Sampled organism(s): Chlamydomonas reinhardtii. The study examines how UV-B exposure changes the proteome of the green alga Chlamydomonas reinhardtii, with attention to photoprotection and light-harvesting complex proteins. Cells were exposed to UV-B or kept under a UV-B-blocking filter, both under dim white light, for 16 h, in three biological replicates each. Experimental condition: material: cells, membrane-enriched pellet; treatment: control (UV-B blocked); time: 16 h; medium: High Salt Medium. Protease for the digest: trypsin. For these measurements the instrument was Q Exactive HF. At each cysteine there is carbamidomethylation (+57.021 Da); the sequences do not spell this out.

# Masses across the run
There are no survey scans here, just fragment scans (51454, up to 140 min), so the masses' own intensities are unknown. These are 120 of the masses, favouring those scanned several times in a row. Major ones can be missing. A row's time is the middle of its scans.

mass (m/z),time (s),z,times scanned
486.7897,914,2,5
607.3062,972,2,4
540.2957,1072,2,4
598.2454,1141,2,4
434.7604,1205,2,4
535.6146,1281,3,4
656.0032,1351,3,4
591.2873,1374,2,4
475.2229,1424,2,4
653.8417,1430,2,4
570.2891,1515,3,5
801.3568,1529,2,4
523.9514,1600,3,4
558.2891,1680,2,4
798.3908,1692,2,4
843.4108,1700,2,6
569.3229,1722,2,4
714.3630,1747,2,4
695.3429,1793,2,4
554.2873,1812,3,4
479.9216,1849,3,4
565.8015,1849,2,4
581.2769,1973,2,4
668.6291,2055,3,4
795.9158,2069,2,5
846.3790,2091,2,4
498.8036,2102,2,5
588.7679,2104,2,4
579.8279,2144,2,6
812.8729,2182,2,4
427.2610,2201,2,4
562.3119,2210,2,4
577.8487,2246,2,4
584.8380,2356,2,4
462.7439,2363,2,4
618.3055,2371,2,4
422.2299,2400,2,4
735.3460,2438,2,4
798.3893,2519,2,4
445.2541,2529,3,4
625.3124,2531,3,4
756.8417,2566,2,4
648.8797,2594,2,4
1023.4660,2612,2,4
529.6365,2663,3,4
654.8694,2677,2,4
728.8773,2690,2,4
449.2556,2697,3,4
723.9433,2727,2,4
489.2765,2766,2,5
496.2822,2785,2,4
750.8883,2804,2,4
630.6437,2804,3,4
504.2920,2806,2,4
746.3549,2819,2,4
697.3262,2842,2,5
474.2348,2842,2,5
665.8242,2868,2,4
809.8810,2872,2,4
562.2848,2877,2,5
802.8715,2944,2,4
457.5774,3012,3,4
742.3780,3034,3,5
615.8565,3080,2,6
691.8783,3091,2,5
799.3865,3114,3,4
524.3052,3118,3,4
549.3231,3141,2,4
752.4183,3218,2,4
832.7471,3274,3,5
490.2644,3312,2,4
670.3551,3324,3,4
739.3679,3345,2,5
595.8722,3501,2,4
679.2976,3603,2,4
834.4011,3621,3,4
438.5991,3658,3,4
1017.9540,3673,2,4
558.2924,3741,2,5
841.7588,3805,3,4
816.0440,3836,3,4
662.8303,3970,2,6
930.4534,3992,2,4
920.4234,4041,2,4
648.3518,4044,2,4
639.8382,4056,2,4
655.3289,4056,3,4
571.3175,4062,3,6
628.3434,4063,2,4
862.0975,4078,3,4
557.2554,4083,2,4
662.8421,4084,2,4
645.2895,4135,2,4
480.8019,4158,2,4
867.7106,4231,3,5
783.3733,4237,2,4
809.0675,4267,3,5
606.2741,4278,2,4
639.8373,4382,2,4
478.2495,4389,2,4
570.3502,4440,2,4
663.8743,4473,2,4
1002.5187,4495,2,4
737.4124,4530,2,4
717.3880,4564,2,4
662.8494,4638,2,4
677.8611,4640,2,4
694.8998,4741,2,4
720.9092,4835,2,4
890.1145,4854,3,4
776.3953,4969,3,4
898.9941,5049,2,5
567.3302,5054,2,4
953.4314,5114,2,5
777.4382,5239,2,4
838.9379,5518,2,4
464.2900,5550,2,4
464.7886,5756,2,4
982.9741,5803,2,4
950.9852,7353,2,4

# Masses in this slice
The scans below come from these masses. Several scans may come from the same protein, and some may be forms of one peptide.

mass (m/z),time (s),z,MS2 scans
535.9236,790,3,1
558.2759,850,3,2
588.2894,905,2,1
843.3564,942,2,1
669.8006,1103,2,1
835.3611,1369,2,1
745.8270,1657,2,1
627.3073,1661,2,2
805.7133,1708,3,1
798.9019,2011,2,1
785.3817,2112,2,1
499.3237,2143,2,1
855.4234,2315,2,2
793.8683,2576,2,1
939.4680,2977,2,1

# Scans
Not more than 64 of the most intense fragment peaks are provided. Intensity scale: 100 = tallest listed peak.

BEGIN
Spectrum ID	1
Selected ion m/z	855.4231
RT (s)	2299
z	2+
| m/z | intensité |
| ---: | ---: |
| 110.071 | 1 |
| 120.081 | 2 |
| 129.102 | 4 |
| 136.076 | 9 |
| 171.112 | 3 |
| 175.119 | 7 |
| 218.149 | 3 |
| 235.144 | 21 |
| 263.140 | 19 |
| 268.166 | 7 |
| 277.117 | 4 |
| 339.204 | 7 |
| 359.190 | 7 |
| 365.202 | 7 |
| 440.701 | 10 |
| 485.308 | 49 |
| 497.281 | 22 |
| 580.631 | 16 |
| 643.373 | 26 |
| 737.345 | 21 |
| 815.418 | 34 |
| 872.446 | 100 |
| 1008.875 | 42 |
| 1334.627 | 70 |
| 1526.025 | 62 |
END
Assignments: y2 +AK 218.149 | y5 +PAV 485.308 | y7 +SA 643.373 | y9 +GD 815.418 | y10 +G 872.446 | y14 1334.627 | b2 +YV 263.140 | y1-H2O 129.102 | a2 235.144 | internal IG 171.112 | internal PAV 268.166 | internal EF 277.117 | internal APAV 339.204 | imm. F 120.081 | imm. Y 136.076
Best match: YVIGEFEGGDSAPAVAK, highly likely, 90%

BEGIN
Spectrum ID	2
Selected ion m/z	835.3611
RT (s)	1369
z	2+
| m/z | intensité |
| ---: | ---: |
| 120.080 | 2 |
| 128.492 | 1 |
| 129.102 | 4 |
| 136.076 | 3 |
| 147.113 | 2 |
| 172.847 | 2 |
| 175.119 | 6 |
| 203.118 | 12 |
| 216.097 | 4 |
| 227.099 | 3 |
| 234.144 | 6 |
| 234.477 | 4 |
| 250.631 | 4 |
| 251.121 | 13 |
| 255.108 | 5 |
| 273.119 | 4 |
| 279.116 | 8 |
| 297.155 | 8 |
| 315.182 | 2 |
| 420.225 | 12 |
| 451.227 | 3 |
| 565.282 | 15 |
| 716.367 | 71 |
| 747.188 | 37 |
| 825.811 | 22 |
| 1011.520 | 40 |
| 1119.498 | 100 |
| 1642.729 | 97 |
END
Assignments: y1 +K 147.113 | y2 +S 234.144 | y3 +W 420.225 | y6 +PQA 716.367 | y10 1119.498 | b2 +FM 279.116 | y1-H2O 129.102 | a2 251.121 | internal NT 216.097 | internal GNT-H2O 255.108 | internal GNT 273.119 | internal PQA 297.155 | imm. F 120.080
Best match: FMGNTGGCEPQAWSK, highly likely, 90%

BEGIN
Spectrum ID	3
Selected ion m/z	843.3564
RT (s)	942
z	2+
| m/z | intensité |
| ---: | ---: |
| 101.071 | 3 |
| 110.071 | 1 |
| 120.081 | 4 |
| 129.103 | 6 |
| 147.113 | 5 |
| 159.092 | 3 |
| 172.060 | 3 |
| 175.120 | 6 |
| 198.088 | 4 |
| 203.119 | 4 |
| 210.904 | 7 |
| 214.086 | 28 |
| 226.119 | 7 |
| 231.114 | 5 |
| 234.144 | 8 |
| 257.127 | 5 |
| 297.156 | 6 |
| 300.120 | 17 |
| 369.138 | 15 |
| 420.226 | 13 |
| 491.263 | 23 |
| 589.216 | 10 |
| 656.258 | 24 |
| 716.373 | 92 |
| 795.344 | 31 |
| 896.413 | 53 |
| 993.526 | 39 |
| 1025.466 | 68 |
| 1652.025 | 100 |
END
Relative to scan 2, this peptide measures about 15.99 Da heavier. Recurring here: that scan's y1, y2, y3 and y6.
Assignments: y1 +K 147.113 | y2 +S 234.144 | y3 +W 420.226 | y4 +A 491.263 | y6 +PQ 716.373 | y1-H2O 129.103 | b2-CH4SO 231.114 | internal PQA 297.156 | imm. Q 101.071 | imm. F 120.081 | imm. W 159.092
Best match: FM[Oxidation]GNTGGCEPQAWSK, highly likely, 90%

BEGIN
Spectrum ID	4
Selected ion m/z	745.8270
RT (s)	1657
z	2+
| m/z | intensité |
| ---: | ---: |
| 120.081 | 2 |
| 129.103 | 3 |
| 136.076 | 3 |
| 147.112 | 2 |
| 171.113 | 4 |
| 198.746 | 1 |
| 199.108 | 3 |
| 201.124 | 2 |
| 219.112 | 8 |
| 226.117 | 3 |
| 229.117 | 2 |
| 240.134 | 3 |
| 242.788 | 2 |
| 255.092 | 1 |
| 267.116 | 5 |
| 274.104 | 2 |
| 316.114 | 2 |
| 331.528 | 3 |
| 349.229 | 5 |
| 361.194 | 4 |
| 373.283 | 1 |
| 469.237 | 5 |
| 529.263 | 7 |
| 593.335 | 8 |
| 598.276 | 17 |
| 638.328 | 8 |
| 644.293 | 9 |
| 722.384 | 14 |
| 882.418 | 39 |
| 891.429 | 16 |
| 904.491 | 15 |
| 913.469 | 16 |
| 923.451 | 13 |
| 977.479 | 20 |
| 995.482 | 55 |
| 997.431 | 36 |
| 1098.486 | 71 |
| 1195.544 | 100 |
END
Assignments: y5 593.335 | y6 +E 722.384 | y7 +C 882.418 | y8 +D 997.431 | y9 +T 1098.486 | y10 +P 1195.544 | y10 2+ 598.276 | a2 267.116 | internal PT-CO 171.113 | internal PT 199.108 | imm. Y 136.076
Best match: YMPTDCEAAYIR with an M+1 precursor, almost certain, 99%

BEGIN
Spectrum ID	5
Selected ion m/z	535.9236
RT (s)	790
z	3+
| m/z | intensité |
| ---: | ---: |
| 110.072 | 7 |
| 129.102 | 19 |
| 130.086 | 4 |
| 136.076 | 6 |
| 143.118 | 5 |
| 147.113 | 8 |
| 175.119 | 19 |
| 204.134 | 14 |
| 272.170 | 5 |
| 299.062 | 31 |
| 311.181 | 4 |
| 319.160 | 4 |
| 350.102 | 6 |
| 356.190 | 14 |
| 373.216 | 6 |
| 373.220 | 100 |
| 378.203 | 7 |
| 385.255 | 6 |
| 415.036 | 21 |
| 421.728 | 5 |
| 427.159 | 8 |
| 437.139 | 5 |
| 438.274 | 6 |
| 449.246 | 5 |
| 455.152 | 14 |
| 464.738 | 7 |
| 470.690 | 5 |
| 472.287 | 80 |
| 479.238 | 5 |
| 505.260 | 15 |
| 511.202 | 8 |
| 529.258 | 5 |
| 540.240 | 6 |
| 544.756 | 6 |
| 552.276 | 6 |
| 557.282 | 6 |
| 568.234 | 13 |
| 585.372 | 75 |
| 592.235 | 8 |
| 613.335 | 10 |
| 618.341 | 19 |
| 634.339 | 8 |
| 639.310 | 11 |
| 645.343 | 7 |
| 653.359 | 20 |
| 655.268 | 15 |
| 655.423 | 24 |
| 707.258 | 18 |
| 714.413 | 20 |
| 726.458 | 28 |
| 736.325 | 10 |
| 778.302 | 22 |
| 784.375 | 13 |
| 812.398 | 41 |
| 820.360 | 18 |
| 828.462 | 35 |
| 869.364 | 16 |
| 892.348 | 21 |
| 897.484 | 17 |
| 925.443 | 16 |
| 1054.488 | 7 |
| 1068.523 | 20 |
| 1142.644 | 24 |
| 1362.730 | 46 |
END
Assignments: y1 +R 175.119 | y3 +PT 373.220 | y4 +V 472.287 | y5 +L 585.372 | y6 +E 714.413 | y7 +N 828.462 | b3 +SDM[Oxidation] 350.102 | b5 +KN 592.235 | b7 +DA 778.302 | b8 +N 892.348 | b9 2+ +E 511.202 | y3-NH3 356.190
Best match: SDM[Oxidation]KNDANELVPTR, almost certain, 99%

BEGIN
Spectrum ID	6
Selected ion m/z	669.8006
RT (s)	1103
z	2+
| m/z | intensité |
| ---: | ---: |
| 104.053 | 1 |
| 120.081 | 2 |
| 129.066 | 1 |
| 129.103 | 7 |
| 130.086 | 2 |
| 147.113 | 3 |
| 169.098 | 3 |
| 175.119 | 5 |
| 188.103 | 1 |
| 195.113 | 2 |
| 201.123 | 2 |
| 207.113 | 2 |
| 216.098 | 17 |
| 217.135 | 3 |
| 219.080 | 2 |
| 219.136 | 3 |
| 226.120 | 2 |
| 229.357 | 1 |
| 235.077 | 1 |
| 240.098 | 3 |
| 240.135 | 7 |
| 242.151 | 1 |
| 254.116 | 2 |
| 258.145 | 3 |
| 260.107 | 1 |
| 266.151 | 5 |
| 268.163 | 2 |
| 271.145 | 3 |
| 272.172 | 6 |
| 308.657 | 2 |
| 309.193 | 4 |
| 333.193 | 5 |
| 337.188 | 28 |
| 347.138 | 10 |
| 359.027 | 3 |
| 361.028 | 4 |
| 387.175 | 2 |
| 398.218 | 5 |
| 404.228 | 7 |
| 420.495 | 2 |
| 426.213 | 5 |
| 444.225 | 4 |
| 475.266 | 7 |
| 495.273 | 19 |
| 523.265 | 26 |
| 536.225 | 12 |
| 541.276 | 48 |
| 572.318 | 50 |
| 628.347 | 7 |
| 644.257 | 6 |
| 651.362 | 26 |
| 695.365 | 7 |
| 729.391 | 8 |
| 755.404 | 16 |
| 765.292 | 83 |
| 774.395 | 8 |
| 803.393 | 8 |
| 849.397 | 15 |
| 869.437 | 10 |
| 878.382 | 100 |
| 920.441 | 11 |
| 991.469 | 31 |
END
Assignments: y1 +R 175.119 | y4 +NCS 536.225 | y7 +GGD 765.292 | y8 +L 878.382 | y9 +L 991.469 | b2 +TN 216.098 | b3 +M 347.138 | a2 188.103 | imm. M 104.053
Best match: TNMLLGGDNCSR with an M+1 precursor, almost certain, 99%

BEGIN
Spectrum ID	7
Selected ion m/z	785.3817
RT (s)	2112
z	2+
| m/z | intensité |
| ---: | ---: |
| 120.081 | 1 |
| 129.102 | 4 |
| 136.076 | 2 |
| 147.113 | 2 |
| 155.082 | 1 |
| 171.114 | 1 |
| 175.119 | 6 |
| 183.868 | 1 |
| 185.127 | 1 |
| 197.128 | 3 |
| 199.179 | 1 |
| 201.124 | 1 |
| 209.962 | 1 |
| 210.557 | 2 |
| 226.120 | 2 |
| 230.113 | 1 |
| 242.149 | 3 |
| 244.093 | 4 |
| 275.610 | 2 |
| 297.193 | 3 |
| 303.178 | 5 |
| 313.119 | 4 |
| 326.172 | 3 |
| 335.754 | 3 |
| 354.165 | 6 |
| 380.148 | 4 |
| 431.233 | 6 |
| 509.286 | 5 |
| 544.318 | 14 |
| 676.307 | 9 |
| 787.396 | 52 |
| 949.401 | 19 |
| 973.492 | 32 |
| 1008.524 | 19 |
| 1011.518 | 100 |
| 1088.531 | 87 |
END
Assignments: y1 +R 175.119 | y2 +Q 303.178 | y3 +Q 431.233 | y4 +L 544.318 | y6 +NE 787.396 | y8 +SV 973.492 | y9 +D 1088.531 | b3 +[Gln->pyro-Glu]-QEI 354.165 | a3 326.172 | internal IQ 242.149 | internal QD 244.093
Best match: [Gln->pyro-Glu]-QEIQDSVNELQQR, almost certain, 99%

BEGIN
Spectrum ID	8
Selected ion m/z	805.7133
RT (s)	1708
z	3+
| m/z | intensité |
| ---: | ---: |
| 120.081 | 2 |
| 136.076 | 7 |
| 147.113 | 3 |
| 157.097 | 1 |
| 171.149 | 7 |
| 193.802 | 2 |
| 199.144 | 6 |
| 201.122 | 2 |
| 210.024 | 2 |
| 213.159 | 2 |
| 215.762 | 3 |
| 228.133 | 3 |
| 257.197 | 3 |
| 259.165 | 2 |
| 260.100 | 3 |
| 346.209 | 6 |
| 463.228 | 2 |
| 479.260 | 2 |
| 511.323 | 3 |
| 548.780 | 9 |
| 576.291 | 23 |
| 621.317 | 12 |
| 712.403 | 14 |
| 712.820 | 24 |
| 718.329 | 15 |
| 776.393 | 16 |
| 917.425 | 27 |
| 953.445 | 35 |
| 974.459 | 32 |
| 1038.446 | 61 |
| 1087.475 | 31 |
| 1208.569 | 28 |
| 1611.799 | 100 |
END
Assignments: y1 +K 147.113 | y3 +AQ 346.209 | y5 +TE 576.291 | y10 1038.446 | y12 +GL 1208.569 | b2 +VV 199.144 | y10-CH4SO 974.459 | a2 171.149 | internal VAG 228.133 | imm. F 120.081 | imm. Y 136.076
Best match: VVAGFAENQQYGLGGNSM[Oxidation]TEAQK, highly likely, 90%

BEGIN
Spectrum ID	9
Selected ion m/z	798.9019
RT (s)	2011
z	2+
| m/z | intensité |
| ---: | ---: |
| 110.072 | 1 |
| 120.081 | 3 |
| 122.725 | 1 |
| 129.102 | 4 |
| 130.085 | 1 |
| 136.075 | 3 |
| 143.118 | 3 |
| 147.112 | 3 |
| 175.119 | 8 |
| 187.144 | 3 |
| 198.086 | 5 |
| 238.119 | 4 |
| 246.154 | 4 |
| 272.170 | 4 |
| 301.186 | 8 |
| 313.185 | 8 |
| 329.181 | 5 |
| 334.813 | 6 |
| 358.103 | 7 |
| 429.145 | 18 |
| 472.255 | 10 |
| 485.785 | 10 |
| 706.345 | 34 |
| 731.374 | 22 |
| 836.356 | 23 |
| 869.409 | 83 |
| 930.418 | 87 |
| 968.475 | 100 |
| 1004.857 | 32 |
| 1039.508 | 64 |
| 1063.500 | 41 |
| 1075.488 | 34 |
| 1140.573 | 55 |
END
Assignments: y1 +K 147.112 | y3 +GP 301.186 | y7 706.345 | y8 +Y 869.409 | y9 +V 968.475 | y10 +A 1039.508 | y11 +T 1140.573 | b4 329.181 | y1-H2O 129.102 | y1-NH3 130.085 | b3-H2O 198.086 | imm. F 120.081 | imm. Y 136.075
Best match: ASGIQTAVYGNFSGPK, almost certain, 99%

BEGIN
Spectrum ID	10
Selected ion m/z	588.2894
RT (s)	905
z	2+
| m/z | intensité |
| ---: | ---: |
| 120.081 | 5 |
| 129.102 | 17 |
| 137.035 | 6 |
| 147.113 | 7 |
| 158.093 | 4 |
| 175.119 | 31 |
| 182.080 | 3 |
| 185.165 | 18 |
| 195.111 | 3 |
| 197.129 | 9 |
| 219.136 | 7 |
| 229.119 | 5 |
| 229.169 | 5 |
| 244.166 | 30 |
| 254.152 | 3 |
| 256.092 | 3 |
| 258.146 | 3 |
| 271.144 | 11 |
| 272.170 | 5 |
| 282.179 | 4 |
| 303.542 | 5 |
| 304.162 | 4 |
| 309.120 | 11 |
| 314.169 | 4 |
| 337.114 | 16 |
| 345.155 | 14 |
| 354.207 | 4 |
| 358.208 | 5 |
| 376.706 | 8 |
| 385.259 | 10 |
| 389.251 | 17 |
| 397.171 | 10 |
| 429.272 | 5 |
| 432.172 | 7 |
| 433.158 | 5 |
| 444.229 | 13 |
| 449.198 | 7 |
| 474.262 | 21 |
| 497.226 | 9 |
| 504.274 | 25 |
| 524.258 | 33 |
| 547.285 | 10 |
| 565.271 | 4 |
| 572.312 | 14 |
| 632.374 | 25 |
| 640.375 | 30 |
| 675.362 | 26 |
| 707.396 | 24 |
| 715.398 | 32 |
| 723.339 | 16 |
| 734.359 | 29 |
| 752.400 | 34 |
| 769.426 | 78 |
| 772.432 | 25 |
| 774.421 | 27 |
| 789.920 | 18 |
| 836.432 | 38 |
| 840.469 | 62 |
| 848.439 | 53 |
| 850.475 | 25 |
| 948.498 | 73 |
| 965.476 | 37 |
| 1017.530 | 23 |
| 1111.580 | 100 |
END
Assignments: y1 +R 175.119 | y3 +TL 389.251 | y4 +D 504.274 | y5 +K 632.374 | y7 +GM[Oxidation] 836.432 | b4 397.171 | y1-NH3 158.093 | y7-CH4SO 772.432 | y9-NH3 2+ 524.258 | a2 197.129
Best match: [Gln->pyro-Glu]-QLDGM[Oxidation]KDTLR, almost certain, 99%

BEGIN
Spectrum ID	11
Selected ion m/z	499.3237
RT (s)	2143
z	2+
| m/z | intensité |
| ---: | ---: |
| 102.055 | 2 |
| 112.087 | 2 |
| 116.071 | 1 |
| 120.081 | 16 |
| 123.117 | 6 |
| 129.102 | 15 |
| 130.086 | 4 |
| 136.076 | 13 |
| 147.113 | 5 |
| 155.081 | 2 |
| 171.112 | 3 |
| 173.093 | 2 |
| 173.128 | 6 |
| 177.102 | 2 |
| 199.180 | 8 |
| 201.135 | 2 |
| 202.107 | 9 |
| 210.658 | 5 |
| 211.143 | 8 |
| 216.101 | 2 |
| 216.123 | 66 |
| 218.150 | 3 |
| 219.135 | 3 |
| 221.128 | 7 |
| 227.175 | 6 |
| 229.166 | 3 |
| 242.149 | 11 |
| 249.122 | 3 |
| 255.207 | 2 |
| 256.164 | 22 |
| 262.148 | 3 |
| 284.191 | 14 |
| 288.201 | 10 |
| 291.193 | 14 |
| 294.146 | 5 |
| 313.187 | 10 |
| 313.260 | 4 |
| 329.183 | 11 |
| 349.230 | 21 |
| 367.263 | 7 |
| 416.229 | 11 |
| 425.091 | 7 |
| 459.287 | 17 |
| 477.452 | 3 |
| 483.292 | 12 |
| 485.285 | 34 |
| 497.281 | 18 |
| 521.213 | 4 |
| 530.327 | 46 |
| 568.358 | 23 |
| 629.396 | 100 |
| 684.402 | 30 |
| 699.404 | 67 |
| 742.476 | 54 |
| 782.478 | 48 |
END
Assignments: y1 +K 147.113 | y2 +A 218.150 | y4 +IQ 459.287 | y5 +A 530.327 | y6 +V 629.396 | y7 +L 742.476 | b3 +AAL 256.164 | y1-H2O 129.102 | y1-NH3 130.086 | y3-NH3 329.183 | internal AIQ 313.187
Best match: AALLVAIQAK, almost certain, 99%

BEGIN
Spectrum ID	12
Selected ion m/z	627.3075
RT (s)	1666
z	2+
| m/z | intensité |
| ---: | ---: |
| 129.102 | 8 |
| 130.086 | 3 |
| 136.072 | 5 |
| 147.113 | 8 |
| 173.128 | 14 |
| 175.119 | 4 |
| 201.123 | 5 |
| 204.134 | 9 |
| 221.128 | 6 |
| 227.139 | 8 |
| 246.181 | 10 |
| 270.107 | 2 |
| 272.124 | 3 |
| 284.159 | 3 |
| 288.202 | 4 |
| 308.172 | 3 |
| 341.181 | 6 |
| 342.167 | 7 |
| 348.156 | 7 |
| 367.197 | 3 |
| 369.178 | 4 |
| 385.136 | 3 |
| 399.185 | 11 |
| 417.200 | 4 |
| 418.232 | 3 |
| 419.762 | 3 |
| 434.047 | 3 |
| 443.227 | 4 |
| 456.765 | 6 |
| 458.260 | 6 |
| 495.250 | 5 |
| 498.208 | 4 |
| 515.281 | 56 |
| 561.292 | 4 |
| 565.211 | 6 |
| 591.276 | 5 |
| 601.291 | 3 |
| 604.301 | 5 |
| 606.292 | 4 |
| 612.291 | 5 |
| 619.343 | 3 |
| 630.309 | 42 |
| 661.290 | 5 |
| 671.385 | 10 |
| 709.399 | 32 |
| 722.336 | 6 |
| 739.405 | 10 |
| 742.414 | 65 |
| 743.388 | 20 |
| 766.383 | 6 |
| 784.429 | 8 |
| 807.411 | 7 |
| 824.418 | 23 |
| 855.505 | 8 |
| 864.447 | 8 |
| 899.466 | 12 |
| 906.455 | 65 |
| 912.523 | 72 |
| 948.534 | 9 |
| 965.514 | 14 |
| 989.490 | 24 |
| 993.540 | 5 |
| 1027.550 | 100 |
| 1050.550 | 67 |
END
Assignments: y1 +K 147.113 | y2 +V 246.181 | y4 +PD 458.260 | y5 +G 515.281 | y6 +D 630.309 | y7 +L 743.388 | y8 +Y 906.455 | b2 +SL 201.123 | b3 +M[Oxidation] 348.156 | y1-H2O 129.102 | y1-NH3 130.086 | y9-CH4SO 989.490 | b3-CH4SO 284.159 | b5-H2O 606.292 | a2 173.128 | internal DGP 270.107 | internal GPDV 369.178 | internal DGPD 385.136
Best match: SLM[Oxidation]YLDGPDVK, almost certain, 99%

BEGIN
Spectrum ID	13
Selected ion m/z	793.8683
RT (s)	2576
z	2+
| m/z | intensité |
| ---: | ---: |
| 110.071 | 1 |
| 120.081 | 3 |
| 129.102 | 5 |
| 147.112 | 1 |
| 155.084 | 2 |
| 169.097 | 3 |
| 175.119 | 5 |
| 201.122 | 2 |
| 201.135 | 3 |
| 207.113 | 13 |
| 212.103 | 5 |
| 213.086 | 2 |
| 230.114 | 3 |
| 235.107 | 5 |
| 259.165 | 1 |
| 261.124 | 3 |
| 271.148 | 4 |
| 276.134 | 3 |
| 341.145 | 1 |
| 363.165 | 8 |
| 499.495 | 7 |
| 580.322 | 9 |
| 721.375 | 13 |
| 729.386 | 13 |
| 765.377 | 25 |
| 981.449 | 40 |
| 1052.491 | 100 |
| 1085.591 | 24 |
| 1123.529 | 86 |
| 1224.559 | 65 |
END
Assignments: y1 +K 147.112 | y6 765.377 | y8 +SE 981.449 | y9 +A 1052.491 | y10 +A 1123.529 | b2 +SF 235.107 | b3 +Q 363.165 | y1-H2O 129.102 | a2 207.113 | internal QT-H2O 212.103 | internal QT 230.114 | internal FQ 276.134 | imm. F 120.081
Best match: SFQTAASEFNDELK, almost certain, 99%

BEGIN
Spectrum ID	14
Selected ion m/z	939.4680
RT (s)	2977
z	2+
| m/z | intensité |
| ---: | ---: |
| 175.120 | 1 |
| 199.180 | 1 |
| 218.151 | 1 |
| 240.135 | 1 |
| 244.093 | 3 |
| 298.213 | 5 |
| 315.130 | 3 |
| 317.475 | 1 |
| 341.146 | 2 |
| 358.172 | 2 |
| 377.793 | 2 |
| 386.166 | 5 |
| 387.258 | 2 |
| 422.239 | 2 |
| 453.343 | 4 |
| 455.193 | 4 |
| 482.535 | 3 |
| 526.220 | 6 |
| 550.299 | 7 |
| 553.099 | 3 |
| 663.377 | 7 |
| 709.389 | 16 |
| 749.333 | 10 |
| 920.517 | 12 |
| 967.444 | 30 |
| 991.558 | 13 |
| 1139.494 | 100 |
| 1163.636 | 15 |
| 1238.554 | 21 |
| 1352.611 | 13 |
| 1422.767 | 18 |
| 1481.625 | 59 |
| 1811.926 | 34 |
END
Assignments: y1 +R 175.120 | y6 749.333 | y8 +AF 967.444 | y10 +GD 1139.494 | y11 +V 1238.554 | y12 +N 1352.611 | y13 +E 1481.625 | b3 +ILA 298.213 | a2 199.180 | internal EN 244.093 | internal NVGD 386.166
Best match: ILAVENVGDAFNTQACR, highly likely, 90%

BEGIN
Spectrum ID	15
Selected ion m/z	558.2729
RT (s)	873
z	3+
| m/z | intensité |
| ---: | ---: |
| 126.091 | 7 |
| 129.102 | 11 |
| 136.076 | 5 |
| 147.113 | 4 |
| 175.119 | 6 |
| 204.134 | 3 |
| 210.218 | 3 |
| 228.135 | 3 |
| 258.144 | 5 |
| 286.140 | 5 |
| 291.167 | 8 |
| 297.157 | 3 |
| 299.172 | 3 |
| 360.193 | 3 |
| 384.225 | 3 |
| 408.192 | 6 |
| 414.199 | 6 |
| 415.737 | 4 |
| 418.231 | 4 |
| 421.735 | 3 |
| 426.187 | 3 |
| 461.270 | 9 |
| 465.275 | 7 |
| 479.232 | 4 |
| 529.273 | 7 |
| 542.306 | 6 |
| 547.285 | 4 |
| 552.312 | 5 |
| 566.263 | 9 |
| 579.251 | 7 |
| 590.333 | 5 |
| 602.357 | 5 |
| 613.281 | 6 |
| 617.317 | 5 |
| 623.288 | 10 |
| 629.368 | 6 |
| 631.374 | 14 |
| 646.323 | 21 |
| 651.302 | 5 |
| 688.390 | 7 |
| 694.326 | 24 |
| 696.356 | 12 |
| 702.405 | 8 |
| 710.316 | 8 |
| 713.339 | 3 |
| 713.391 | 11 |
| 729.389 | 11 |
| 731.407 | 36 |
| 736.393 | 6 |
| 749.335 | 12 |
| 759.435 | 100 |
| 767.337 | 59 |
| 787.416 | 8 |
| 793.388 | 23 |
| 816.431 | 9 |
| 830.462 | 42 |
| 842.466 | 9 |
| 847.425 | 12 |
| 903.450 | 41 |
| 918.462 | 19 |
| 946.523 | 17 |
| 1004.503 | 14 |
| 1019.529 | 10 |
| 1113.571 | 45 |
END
Assignments: y1 +K 147.113 | y3 +TC 408.192 | y4 +A 479.232 | y5 +S 566.263 | y6 +G 623.288 | y7 +S 710.316 | y8 +G 767.337 | b5 547.285 | b6 +M[Oxidation] 694.326 | b7 +V 793.388 | y1-H2O 129.102 | y8-H2O 749.335 | b5-H2O 529.273 | internal IGS 258.144 | internal M[Oxidation]VI 360.193
Best match: AAEKFM[Oxidation]VIGSGSATCK, almost certain, 99%

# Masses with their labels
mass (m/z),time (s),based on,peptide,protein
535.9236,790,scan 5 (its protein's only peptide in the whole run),SDM[Oxidation]KNDANELVPTR,Uncharacterized protein (A0A2K3E4D9) (rests on one peptide)
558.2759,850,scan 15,AAEKFM[Oxidation]VIGSGSATCK,Uncharacterized protein (A8I686)
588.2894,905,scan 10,[Gln->pyro-Glu]-QLDGM[Oxidation]KDTLR,Syntaxin 6 (Q8S4W5)
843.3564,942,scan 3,FM[Oxidation]GNTGGCEPQAWSK,ADP-ribosylglycohydrolase (A0A2K3D8I0)
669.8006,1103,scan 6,TNMLLGGDNCSR with an M+1 precursor,ADP-ribosylglycohydrolase (A0A2K3D8I0)
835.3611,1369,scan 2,FMGNTGGCEPQAWSK,ADP-ribosylglycohydrolase (A0A2K3D8I0)
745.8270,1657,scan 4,YMPTDCEAAYIR with an M+1 precursor,Splicing factor 3B subunit 3 (A0A2K3DHC5)
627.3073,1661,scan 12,SLM[Oxidation]YLDGPDVK,ADP-ribosylglycohydrolase (A0A2K3D8I0)
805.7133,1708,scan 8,VVAGFAENQQYGLGGNSM[Oxidation]TEAQK,Uncharacterized protein (A8I686)
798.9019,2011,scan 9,ASGIQTAVYGNFSGPK,Splicing factor 3B subunit 3 (A0A2K3DHC5)
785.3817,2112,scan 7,[Gln->pyro-Glu]-QEIQDSVNELQQR,Syntaxin 6 (Q8S4W5)
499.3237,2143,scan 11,AALLVAIQAK,ADP-ribosylglycohydrolase (A0A2K3D8I0)
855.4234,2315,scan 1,YVIGEFEGGDSAPAVAK,Uncharacterized protein (A8J8L3)
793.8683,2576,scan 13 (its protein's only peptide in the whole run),SFQTAASEFNDELK,Uncharacterized protein (A8IIS8) (rests on one peptide)
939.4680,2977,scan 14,ILAVENVGDAFNTQACR,Splicing factor 3B subunit 3 (A0A2K3DHC5)

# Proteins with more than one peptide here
- Scans 2, 3, 6, 11 and 12: 4 peptides of ADP-ribosylglycohydrolase (CHLRE_11g477950v5, A0A2K3D8I0). These scans cover residues 79-93, 239-249, 265-274 and 282-293 of its 1011 residues.
- Scans 4, 9 and 14: 3 peptides of Splicing factor 3B subunit 3 (CHLRE_08g372800v5, A0A2K3DHC5). These scans cover residues 11-26, 758-774 and 912-923 of its 1214 residues.
- Scans 7 and 10: 2 peptides of Syntaxin 6 (CHLRE_06g290100v5, Q8S4W5). These scans cover residues 12-24 and 93-102 of its 225 residues.
- Scans 8 and 15: 2 peptides of Uncharacterized protein (CHLRE_07g315150v5, A8I686). These scans cover residues 62-77 and 125-147 of its 169 residues.